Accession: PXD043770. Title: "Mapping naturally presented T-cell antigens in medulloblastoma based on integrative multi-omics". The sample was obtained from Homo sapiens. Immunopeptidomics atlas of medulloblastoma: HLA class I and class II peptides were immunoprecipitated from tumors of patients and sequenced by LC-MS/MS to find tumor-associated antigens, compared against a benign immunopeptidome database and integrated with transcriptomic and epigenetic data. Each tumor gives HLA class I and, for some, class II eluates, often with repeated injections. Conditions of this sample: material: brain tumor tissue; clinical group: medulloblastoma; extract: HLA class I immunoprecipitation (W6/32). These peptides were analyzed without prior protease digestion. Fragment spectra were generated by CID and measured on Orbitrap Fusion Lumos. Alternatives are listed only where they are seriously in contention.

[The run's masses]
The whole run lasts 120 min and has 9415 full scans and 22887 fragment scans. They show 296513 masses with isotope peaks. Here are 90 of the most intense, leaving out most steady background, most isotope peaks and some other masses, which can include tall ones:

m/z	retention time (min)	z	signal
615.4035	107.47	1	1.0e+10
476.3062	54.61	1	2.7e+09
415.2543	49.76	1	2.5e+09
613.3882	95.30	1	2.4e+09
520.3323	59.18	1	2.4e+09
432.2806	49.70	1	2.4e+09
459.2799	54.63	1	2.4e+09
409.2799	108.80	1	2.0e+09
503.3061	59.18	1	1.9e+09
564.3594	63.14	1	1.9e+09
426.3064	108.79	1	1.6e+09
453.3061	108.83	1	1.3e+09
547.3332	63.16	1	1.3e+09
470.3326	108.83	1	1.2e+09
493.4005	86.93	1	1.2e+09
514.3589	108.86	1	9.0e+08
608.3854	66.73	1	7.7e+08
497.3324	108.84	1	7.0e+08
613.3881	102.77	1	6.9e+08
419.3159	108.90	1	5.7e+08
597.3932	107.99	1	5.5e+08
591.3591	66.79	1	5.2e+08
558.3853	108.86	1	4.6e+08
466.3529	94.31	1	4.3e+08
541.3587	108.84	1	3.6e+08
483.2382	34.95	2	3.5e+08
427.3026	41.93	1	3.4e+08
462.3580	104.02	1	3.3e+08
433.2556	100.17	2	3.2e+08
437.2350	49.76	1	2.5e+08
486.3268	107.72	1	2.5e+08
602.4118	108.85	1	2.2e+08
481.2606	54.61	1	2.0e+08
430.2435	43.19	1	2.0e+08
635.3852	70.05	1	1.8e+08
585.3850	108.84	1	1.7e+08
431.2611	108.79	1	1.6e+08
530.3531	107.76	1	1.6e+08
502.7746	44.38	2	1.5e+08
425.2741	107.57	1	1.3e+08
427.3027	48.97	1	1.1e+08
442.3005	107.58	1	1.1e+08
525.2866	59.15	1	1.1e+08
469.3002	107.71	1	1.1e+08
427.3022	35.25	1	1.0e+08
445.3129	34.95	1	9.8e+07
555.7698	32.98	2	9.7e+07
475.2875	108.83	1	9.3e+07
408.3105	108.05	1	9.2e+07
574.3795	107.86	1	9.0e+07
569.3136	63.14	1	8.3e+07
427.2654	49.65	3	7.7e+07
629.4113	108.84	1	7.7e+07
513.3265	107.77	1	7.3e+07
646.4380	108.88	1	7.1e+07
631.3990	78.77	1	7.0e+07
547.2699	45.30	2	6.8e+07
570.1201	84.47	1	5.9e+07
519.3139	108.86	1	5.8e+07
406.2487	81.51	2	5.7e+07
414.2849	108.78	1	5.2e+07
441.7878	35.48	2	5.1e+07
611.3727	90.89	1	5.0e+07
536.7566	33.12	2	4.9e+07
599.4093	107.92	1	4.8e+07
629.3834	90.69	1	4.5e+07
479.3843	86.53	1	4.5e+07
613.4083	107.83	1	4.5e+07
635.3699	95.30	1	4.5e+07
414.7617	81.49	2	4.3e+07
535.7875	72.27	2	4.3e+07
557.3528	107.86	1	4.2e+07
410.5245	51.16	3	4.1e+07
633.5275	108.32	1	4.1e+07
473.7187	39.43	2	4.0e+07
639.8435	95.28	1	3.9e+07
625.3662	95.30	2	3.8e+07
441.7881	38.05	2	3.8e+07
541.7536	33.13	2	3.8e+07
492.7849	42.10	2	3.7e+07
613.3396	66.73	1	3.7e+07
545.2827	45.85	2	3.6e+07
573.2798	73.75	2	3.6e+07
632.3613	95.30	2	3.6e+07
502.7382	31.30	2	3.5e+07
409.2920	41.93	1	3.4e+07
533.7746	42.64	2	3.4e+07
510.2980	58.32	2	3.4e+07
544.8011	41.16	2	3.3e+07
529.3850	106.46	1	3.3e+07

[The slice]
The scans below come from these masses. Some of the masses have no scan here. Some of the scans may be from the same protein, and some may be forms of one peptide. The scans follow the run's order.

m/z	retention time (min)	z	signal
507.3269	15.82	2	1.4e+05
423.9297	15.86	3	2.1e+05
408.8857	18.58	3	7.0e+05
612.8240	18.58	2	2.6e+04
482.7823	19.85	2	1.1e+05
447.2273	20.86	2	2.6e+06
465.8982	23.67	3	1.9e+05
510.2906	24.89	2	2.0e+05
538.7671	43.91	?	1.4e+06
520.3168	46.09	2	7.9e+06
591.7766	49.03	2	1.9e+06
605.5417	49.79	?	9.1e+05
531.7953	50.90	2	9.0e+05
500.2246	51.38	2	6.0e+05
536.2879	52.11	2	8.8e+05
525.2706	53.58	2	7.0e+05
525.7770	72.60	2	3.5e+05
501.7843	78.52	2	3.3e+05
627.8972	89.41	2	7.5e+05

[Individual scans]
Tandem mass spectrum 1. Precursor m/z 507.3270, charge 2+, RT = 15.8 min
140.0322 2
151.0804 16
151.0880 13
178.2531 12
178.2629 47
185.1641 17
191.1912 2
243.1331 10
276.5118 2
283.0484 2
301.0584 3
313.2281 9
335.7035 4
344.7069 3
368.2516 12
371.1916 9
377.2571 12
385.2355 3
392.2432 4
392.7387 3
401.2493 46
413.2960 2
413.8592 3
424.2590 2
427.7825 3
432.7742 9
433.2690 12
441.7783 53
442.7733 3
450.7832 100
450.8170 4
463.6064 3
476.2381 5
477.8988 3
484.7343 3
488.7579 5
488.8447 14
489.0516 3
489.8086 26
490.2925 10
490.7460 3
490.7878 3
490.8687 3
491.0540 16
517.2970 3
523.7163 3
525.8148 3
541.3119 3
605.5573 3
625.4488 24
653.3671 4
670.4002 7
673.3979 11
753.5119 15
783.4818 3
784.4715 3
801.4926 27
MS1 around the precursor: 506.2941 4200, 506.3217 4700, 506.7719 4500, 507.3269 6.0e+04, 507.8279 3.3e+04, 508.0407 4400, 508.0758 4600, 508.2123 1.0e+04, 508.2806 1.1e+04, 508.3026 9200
Peaks accounted for:
a2 185.16
y2-H2O 243.13
b5++ 313.23
b6-H2O++ 368.25
y3-H2O 371.19
b6++ 377.26
y6-H2O++ 392.24
y6-NH3++ 392.74
y6++ 401.25
int. KRK 413.30
b7-H2O++ 432.77
b7-NH3++ 433.27
b7++ 441.78
y7++ 450.78
y4 517.30
b5 625.45
y5 673.40
b6 753.51
y6-H2O 783.48
y6-NH3 784.47
y6 801.49
Best match: LVKRKQEL
Match confidence: 98%
Competing matches: none

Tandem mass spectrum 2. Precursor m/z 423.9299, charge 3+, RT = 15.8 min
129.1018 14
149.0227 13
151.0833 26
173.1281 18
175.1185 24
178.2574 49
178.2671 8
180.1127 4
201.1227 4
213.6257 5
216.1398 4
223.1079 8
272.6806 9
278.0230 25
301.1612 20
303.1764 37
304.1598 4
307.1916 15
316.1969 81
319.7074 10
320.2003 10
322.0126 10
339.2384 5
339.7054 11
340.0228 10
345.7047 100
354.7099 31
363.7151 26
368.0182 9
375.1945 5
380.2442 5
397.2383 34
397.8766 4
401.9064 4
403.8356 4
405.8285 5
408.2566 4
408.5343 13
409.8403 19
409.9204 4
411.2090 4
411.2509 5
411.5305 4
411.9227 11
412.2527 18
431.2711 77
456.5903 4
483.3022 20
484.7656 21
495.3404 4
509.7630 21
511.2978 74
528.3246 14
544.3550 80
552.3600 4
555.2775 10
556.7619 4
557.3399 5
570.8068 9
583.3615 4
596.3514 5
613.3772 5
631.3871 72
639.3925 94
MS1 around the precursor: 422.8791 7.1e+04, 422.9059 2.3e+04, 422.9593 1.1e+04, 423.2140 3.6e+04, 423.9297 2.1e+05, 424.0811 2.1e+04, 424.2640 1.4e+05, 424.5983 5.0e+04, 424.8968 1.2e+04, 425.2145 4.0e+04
Peaks accounted for:
b3++ 151.08
int. SL-CO 173.13
y1 175.12
int. SL 201.12
y3++ 216.14
y4++ 272.68
b3 301.16
y2 303.18
y5-H2O++ 307.19
y5++ 316.20
b6++ 320.20
int. PLK 339.24
b7-H2O++ 354.71
b7++ 363.72
y6++ 380.24
b8-H2O++ 411.25
y3 431.27
a5 483.30
int. RPLK 495.34
b5 511.30
y4 544.36
y10-NH3++ 583.36
y5-H2O 613.38
y5 631.39
b6 639.39
Best match: SGRPLKSLKQR
Match confidence: 99%
Competing matches: none

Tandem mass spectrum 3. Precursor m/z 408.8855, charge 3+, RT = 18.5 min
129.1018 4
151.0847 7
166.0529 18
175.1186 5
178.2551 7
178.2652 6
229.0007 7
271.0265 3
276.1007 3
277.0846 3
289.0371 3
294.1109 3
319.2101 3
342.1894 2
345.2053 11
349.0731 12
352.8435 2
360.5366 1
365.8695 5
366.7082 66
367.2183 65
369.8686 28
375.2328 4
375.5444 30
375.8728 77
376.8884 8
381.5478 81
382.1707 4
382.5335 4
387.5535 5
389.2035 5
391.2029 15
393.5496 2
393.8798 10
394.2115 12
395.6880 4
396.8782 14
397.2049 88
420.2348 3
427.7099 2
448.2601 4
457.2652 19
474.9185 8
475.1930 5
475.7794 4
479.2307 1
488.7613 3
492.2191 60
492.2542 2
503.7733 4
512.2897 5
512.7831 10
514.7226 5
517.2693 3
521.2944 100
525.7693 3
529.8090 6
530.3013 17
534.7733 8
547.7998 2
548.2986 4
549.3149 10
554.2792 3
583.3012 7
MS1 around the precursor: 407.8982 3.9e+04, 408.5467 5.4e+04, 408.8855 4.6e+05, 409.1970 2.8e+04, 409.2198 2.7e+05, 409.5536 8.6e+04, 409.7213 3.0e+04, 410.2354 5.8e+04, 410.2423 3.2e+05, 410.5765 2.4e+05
Peaks accounted for:
y1 175.12
y6++ 367.22
y3 375.23
b4-NH3 475.19
b4 492.22
b9++ 525.77
y9++ 534.77
Best match: RGYDTTRVTR
Match confidence: 90%
Competing matches: none

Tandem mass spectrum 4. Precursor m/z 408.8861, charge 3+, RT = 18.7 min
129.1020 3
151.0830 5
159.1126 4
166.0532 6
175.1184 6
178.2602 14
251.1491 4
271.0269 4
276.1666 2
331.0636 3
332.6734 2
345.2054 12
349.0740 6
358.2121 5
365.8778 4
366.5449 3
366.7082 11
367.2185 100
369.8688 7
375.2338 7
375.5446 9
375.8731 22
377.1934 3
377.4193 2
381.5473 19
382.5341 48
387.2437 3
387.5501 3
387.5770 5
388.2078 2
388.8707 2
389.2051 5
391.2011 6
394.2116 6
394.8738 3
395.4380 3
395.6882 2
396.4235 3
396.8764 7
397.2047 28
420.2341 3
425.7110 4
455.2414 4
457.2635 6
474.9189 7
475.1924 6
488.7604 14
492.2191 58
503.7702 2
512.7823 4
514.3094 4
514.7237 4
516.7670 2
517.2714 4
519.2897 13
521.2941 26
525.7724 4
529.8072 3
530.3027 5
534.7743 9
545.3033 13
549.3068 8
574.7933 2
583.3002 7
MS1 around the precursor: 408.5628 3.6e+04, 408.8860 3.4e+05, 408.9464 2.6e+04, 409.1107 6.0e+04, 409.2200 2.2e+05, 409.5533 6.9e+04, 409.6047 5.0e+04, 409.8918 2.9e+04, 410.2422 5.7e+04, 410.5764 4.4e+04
The same precursor as scan 3 and at about the same time. The peaks in common include scan 3's b4, b9++, y1, y3, y6++ and y9++.
Peaks accounted for:
y1 175.12
y2 276.17
y3-NH3 358.21
y6++ 367.22
y3 375.23
b3 377.19
b7++ 425.71
b4-NH3 475.19
b4 492.22
y4-NH3 514.31
b9-H2O++ 516.77
b9++ 525.77
y9++ 534.77
Best match: RGYDTTRVTR
Match confidence: 99%
Competing matches: none

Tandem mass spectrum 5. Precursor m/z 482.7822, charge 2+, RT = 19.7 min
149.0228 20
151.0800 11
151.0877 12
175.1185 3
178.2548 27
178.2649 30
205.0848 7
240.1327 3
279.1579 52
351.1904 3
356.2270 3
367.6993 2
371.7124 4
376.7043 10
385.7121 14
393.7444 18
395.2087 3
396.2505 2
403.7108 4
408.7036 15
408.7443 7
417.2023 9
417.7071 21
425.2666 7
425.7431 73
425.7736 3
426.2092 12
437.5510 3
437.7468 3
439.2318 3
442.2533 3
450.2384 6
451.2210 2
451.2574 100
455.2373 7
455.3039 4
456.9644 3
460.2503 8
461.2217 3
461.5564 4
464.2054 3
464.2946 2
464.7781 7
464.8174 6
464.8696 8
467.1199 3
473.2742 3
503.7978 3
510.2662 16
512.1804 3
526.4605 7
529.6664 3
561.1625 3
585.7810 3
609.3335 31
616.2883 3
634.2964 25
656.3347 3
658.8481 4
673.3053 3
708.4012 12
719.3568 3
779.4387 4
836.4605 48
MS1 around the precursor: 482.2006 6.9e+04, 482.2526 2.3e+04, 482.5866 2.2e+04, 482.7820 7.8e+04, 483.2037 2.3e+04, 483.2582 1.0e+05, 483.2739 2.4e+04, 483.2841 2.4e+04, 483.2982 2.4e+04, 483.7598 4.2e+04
Peaks accounted for:
y1 175.12
b3-NH3 240.13
b4 356.23
y3 439.23
y4 510.27
y5 609.33
y6 708.40
y7 779.44
y8 836.46
Best match: KGAVVATYR
Match confidence: 99%
Competing matches: none

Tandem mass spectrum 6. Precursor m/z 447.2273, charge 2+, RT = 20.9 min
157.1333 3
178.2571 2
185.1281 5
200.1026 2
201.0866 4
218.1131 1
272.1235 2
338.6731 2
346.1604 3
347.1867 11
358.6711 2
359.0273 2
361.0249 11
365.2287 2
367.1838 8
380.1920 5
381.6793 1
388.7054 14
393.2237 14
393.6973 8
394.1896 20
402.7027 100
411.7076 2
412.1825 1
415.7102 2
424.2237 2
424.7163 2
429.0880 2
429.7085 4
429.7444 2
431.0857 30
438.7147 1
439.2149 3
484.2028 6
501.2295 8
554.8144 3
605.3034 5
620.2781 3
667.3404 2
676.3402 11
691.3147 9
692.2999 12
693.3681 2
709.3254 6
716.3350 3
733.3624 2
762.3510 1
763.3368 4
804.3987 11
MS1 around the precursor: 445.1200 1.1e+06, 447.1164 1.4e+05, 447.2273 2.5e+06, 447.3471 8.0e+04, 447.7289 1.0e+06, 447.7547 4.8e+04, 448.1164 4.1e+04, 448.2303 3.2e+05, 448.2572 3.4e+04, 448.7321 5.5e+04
Peaks accounted for:
a2 157.13
b2 185.13
y2-H2O 200.10
y2-NH3 201.09
y2 218.11
y3-NH3 272.12
b7++ 338.67
y7-H2O++ 346.16
a4 365.23
y8-H2O++ 381.68
b4 393.22
b8-H2O++ 393.70
b8-NH3++ 394.19
b8++ 402.70
int. PDAQ 412.18
precursor-NH3++ 438.71
y5-NH3 484.20
y5 501.23
b6 605.30
y6-H2O 620.28
b7 676.34
y7-H2O 691.31
y7-NH3 692.30
y7 709.33
y8-H2O 762.35
y8-NH3 763.34
b8 804.40
Best match: LAAHPDAQA
Match confidence: 99%
Competing matches: none

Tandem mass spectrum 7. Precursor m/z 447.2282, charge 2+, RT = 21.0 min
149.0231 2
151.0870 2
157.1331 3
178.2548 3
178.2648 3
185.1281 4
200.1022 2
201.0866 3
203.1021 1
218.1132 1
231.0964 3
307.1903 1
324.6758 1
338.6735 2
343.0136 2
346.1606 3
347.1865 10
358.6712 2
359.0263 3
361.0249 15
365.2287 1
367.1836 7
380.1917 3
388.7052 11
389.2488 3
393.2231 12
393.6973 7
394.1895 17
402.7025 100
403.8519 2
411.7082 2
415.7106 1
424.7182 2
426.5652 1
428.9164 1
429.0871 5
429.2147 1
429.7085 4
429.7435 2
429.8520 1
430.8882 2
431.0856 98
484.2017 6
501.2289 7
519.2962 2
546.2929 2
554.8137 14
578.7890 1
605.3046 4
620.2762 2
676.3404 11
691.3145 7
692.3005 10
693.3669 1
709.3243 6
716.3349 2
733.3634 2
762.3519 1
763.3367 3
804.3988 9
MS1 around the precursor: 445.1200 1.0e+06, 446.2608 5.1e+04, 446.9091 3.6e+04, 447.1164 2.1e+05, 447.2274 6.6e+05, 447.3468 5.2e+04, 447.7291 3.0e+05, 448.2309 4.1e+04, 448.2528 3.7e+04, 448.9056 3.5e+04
Same precursor as scan 6 and at about the same time. Recurring here: that scan's b6, b7, b7++, b8, b8++, y2, y5 and y7.
Peaks accounted for:
a2 157.13
b2 185.13
y2-H2O 200.10
y2-NH3 201.09
y2 218.11
b7++ 338.67
y7-H2O++ 346.16
a4 365.23
b4 393.22
b8-H2O++ 393.70
b8-NH3++ 394.19
b8++ 402.70
y5-NH3 484.20
y5 501.23
b6 605.30
y6-H2O 620.28
b7 676.34
y7-H2O 691.31
y7-NH3 692.30
y7 709.32
y8-H2O 762.35
y8-NH3 763.34
b8 804.40
Best match: LAAHPDAQA
Match confidence: 99%
Competing matches: none

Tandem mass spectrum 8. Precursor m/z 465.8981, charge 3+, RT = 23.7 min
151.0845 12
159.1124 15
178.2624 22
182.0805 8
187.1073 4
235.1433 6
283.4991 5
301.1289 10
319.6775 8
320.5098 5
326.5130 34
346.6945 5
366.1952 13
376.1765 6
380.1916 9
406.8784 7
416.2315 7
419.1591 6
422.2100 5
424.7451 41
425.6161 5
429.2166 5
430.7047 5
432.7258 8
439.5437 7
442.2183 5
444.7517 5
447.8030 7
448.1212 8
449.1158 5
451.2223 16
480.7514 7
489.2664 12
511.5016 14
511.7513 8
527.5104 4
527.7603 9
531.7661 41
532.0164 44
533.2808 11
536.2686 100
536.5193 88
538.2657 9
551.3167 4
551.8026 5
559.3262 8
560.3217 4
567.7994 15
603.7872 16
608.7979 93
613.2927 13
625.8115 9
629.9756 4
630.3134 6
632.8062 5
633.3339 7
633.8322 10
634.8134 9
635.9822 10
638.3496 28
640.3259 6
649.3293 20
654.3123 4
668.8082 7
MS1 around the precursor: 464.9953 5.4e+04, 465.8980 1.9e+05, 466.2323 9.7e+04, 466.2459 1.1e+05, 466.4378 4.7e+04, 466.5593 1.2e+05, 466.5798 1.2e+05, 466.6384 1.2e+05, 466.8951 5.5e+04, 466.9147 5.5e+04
Peaks accounted for:
y5++ 346.69
y6-NH3++ 416.23
b4 419.16
y6++ 424.75
b7++ 430.70
y10+++ 442.22
y7-NH3++ 480.75
y7++ 489.27
y8-NH3++ 538.27
y9-NH3++ 603.79
y10-NH3++ 654.31
Best match: ATMDERRYTPR
Match confidence: 90%
Competing matches: none

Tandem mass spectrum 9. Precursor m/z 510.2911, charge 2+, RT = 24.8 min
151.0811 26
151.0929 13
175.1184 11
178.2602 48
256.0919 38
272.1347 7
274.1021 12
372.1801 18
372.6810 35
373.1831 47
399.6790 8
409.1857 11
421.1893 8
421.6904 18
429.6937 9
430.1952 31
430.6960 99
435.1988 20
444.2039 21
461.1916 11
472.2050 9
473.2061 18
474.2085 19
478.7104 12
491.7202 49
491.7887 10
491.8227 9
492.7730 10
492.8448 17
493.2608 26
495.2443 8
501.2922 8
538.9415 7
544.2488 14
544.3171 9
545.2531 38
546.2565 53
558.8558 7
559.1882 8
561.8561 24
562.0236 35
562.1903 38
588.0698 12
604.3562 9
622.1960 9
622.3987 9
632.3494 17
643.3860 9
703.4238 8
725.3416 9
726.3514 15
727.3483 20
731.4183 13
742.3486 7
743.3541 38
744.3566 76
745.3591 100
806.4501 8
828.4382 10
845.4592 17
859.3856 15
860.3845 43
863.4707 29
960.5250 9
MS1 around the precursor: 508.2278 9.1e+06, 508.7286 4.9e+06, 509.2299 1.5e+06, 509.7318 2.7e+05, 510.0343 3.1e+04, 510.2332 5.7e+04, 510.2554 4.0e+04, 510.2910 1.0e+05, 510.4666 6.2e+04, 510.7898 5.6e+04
Peaks accounted for:
y1 175.12
y2-NH3 272.13
y5 544.32
a6 604.36
b6 632.35
y6 643.39
a7 703.42
b7 731.42
y7 806.45
b8-NH3 828.44
b8 845.46
y8 863.47
Best match: RGYVGVVNR
Match confidence: 90%
Competing matches: none

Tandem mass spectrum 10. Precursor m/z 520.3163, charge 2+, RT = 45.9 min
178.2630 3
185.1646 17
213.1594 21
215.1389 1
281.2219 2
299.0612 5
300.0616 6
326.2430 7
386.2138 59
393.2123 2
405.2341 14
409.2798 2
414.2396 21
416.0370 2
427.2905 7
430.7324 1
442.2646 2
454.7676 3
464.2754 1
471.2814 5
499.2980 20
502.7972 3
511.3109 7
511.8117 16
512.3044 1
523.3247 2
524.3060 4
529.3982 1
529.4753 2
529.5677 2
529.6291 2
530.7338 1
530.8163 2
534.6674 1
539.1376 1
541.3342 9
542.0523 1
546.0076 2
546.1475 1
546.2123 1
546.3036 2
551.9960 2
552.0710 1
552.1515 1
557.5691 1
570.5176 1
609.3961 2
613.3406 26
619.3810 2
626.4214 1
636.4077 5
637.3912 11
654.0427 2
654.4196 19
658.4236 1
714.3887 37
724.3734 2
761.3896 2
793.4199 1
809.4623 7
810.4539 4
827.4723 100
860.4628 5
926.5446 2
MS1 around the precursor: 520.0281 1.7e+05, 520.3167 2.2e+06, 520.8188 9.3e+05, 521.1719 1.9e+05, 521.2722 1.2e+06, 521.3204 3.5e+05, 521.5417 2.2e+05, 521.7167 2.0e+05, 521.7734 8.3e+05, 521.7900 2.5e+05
Peaks accounted for:
a2 185.16
b2 213.16
int. LT 215.14
b3 326.24
y7-H2O++ 405.23
b4-H2O 409.28
y7++ 414.24
b4 427.29
precursor-H2O++ 511.31
y5 613.34
y6 714.39
y7-H2O 809.46
y7 827.47
Best match: VLLTHTISR
Match confidence: 75%
Competing matches: none

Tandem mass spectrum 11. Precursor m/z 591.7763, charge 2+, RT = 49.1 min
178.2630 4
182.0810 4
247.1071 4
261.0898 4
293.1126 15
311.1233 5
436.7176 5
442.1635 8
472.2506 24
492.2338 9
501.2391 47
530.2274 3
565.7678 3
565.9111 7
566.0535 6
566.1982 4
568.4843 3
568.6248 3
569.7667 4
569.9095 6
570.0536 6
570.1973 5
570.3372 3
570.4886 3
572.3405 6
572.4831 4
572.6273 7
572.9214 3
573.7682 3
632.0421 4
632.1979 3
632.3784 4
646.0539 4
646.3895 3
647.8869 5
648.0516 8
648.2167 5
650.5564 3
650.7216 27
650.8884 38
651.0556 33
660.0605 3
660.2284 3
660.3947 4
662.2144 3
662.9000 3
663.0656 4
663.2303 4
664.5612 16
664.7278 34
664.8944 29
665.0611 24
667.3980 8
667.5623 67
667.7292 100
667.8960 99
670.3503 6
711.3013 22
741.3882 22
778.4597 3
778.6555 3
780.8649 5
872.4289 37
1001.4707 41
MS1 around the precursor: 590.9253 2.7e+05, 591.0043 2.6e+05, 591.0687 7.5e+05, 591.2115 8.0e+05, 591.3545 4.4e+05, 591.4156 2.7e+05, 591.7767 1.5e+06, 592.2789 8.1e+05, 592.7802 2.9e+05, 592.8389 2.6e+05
Peaks accounted for:
y1 182.08
y2-H2O 293.11
y2 311.12
b8++ 436.72
y3 442.16
b4 472.25
b9-H2O++ 492.23
b9++ 501.24
int. PTAME 530.23
b6 670.35
y6 711.30
b7 741.39
b8 872.43
b9 1001.47
Best match: RSDLPTAMEY
Match confidence: 99%
Competing matches: none

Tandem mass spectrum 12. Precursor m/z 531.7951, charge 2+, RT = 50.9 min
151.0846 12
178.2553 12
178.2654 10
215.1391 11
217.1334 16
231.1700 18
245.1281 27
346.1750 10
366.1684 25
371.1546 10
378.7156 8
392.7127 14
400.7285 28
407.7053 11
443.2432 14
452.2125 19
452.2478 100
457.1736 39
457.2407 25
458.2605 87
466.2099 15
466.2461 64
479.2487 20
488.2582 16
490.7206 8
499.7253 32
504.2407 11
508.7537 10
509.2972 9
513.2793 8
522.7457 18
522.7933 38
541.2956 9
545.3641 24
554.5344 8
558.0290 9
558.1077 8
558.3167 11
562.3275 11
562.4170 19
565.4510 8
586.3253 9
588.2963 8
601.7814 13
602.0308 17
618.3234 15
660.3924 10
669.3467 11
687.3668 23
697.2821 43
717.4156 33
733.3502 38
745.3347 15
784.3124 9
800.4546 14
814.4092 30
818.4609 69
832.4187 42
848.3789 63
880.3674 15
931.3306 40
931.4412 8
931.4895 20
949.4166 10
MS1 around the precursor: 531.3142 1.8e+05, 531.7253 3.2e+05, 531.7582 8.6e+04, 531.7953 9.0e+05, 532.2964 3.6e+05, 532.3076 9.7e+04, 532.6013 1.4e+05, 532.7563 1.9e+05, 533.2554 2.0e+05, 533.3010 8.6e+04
Peaks accounted for:
a2 217.13
y2 231.17
b2 245.13
b3 346.18
int. PTGD 371.15
y8-H2O++ 400.73
b8-H2O++ 407.71
b9-H2O++ 457.24
y9++ 458.26
b9++ 466.25
precursor-H2O++ 522.79
y5 545.36
y6 660.39
y7 717.42
b7 733.35
y8-H2O 800.45
b8-H2O 814.41
y8 818.46
b8 832.42
b9 931.49
Best match: FPTGDSKVVL
Match confidence: 99%
Competing matches: none

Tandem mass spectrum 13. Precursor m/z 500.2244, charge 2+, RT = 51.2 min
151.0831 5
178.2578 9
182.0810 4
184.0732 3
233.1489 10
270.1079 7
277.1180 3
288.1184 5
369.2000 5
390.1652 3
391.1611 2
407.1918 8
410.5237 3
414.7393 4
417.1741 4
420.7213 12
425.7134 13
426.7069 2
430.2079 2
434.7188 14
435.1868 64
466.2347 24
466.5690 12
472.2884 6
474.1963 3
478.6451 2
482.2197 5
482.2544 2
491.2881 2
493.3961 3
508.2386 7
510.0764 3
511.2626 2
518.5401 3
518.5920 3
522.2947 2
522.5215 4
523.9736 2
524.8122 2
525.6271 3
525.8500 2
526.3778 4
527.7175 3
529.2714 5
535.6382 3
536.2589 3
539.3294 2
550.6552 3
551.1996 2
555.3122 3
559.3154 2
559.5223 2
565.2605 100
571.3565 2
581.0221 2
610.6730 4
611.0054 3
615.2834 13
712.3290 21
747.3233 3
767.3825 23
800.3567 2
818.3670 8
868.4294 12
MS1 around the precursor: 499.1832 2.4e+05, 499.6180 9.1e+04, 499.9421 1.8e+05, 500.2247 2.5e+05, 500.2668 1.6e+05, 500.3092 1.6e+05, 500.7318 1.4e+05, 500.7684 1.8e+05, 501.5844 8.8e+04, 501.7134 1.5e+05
Peaks accounted for:
y1 182.08
b3-H2O 270.11
int. EF 277.12
b3 288.12
a4 407.19
b4-H2O 417.17
b4 435.19
b5-H2O 474.20
y5 508.24
y6 565.26
y7 712.33
b8 747.32
b9-H2O 800.36
b9 818.37
Best match: GTEFGPGTAY
Match confidence: 99%
Competing matches: none

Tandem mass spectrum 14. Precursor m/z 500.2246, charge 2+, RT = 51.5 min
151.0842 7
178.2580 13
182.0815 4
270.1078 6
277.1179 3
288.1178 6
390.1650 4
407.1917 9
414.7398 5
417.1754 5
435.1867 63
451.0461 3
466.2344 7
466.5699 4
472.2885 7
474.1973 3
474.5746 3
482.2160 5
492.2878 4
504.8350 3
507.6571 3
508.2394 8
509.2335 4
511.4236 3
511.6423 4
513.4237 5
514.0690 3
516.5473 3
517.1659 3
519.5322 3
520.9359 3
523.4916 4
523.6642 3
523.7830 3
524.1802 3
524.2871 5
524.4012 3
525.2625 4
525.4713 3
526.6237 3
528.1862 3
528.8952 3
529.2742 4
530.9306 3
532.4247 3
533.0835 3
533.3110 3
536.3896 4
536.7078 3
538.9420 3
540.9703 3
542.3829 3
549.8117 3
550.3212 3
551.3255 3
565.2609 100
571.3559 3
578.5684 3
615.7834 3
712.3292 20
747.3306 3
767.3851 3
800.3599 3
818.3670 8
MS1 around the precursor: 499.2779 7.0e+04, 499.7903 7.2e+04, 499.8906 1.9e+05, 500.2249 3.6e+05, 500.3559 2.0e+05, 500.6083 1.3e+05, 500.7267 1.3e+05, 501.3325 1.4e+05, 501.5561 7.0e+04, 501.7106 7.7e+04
The same precursor as scan 13 and at about the same time. Recurring here: scan 13's b3, b4, b8, b9, y1, y5, y6 and y7.
Peaks accounted for:
y1 182.08
b3-H2O 270.11
int. EF 277.12
b3 288.12
a4 407.19
b4-H2O 417.18
b4 435.19
b5-H2O 474.20
y5 508.24
y6 565.26
y7 712.33
b8 747.33
b9-H2O 800.36
b9 818.37
Best match: GTEFGPGTAY
Match confidence: 99%
Competing matches: none

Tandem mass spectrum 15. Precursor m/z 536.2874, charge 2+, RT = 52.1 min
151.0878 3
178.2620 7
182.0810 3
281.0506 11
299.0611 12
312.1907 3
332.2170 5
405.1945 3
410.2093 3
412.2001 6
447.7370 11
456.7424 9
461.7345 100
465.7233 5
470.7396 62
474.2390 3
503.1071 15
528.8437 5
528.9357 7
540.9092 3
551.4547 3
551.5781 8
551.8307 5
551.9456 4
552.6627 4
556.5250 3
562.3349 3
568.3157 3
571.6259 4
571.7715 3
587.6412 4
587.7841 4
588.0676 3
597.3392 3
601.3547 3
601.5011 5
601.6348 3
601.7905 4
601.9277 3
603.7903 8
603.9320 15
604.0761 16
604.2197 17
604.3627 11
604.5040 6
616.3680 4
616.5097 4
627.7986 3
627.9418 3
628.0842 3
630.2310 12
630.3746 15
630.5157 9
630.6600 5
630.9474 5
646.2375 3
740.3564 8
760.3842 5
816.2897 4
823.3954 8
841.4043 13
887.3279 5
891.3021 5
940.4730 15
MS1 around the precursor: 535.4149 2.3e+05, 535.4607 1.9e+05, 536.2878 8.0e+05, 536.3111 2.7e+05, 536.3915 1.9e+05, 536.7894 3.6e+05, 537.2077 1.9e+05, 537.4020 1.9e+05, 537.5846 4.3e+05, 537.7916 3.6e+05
Peaks accounted for:
b3 312.19
y3 332.22
b7 740.36
y7 760.38
b8-H2O 823.40
b8 841.40
b9 940.47
Best match: TPINEGQTVL
Match confidence: 90%
Competing matches: none

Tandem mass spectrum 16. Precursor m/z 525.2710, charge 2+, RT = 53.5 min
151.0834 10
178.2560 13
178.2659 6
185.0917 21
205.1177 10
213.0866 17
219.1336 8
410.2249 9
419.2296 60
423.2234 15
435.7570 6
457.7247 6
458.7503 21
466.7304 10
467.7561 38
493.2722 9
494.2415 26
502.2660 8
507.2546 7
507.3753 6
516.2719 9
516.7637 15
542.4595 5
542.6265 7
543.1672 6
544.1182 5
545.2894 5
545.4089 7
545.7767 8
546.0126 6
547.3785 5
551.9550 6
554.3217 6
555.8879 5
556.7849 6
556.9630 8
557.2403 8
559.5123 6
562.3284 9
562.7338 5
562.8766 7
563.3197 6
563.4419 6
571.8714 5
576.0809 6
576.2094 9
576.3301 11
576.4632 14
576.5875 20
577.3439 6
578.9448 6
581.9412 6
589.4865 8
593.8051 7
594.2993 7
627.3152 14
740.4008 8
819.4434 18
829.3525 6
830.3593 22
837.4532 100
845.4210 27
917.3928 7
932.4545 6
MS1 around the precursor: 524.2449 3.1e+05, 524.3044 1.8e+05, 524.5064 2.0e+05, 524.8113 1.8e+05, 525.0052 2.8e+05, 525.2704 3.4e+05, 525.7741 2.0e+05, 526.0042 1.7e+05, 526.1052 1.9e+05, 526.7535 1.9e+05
Peaks accounted for:
a2 185.09
y2 205.12
b2 213.09
y7-H2O++ 410.22
y7++ 419.23
b4 423.22
y8-CH4SO++ 435.76
b8-H2O++ 457.72
y8-H2O++ 458.75
b8++ 466.73
y8++ 467.76
precursor-CH4SO++ 493.27
y5-CH4SO 563.32
y5 627.32
y6 740.40
y7-H2O 819.44
y7 837.45
b7 845.42
b8 932.45
Best match: DPPLKFM(+15.99)SV
Match confidence: 99%
Competing matches: none

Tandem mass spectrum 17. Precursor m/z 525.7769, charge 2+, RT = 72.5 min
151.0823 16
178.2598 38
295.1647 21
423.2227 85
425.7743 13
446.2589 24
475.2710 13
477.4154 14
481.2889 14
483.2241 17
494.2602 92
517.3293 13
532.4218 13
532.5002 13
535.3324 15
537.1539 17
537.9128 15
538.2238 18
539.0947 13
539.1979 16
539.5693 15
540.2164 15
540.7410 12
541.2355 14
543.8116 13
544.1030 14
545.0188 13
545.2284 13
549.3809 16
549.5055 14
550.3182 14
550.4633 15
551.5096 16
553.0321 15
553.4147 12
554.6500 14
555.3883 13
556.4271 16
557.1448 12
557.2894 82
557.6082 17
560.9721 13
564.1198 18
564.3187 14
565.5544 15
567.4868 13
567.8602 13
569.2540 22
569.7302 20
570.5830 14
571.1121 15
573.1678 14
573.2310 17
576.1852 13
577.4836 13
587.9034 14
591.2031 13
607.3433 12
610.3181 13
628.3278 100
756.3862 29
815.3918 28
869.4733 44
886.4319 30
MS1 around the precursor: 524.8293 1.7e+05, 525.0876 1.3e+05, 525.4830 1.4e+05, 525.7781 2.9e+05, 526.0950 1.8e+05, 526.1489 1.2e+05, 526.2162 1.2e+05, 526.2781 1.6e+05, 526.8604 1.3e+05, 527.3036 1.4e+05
Peaks accounted for:
y2 295.16
y3 423.22
y4 494.26
b5 557.29
y5 607.34
b6-H2O 610.32
b6 628.33
b7 756.39
b8 869.47
Best match: NSELLAQLY
Match confidence: 99%
Competing matches: none

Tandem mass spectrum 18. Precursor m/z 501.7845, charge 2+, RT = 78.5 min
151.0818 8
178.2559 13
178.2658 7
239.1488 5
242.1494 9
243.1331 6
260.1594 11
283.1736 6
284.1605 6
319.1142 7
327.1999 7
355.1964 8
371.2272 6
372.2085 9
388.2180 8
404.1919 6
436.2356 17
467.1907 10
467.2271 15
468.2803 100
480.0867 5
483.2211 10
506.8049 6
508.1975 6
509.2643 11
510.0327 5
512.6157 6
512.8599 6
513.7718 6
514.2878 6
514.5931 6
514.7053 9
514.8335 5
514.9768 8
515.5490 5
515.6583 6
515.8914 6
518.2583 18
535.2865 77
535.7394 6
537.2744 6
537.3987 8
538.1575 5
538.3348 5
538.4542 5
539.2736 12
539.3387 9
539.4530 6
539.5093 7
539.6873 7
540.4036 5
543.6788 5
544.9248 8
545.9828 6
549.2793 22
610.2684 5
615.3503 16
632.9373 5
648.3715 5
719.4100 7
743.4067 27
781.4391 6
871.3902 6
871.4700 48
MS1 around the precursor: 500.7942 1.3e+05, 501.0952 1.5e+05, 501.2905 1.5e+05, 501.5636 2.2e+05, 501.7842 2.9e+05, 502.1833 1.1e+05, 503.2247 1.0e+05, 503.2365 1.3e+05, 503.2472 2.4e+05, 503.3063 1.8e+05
Peaks accounted for:
y2-H2O 242.15
y2-NH3 243.13
y2 260.16
b3 284.16
a4 327.20
b4 355.20
y3 388.22
int. FQQ 404.19
b5 468.28
y4-NH3 518.26
y4 535.29
b6 615.35
y5 648.37
y6 719.41
b7 743.41
b8 871.47
Best match: SPVALFQQL
Match confidence: 99%
Competing matches: none

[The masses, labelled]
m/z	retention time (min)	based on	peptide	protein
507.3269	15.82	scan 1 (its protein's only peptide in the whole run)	LVKRKQEL	MEAF6 (rests on one peptide)
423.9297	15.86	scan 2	SGRPLKSLKQR	POLR2A
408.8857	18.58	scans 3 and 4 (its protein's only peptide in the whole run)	RGYDTTRVTR	WNT2B (rests on one peptide)
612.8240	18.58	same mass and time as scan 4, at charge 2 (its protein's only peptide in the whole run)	RGYDTTRVTR	WNT2B (rests on one peptide)
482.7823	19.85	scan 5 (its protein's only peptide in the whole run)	KGAVVATYR	NIT1 (rests on one peptide)
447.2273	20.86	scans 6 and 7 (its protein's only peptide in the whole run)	LAAHPDAQA	BCAM (rests on one peptide)
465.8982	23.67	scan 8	ATMDERRYTPR	ITGA11
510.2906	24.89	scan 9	RGYVGVVNR	DNM3
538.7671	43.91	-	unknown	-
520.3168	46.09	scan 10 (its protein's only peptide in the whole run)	VLLTHTISR (uncertain)	TNF, if the peptide is right (rests on one peptide)
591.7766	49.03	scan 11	RSDLPTAMEY	ITGA11
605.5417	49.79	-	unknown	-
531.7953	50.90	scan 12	FPTGDSKVVL	POLR2A
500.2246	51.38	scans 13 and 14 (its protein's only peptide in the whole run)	GTEFGPGTAY	SH3GLB1 (rests on one peptide)
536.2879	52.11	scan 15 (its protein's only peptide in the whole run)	TPINEGQTVL	TMF1 (rests on one peptide)
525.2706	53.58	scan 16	DPPLKFM(+15.99)SV	HNRNPF
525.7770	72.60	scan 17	NSELLAQLY	DNM3
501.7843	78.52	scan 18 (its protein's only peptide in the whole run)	SPVALFQQL	H6PD (rests on one peptide)
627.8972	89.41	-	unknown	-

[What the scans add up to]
- Scans 2 and 12: 2 peptides of DNA-directed RNA polymerase II subunit RPB1 (POLR2A, P24928). These scans cover residues 332-342 and 970-979 of its 1970 residues.
- Scans 8 and 11: 2 peptides of Integrin alpha-11 (ITGA11, Q9UKX5). These scans cover residues 695-705 and 796-805 of its 1188 residues.
- Scans 9 and 17: 2 peptides of Dynamin-3 (DNM3, Q9UQ16). These scans cover residues 229-237 and 698-706 of its 869 residues.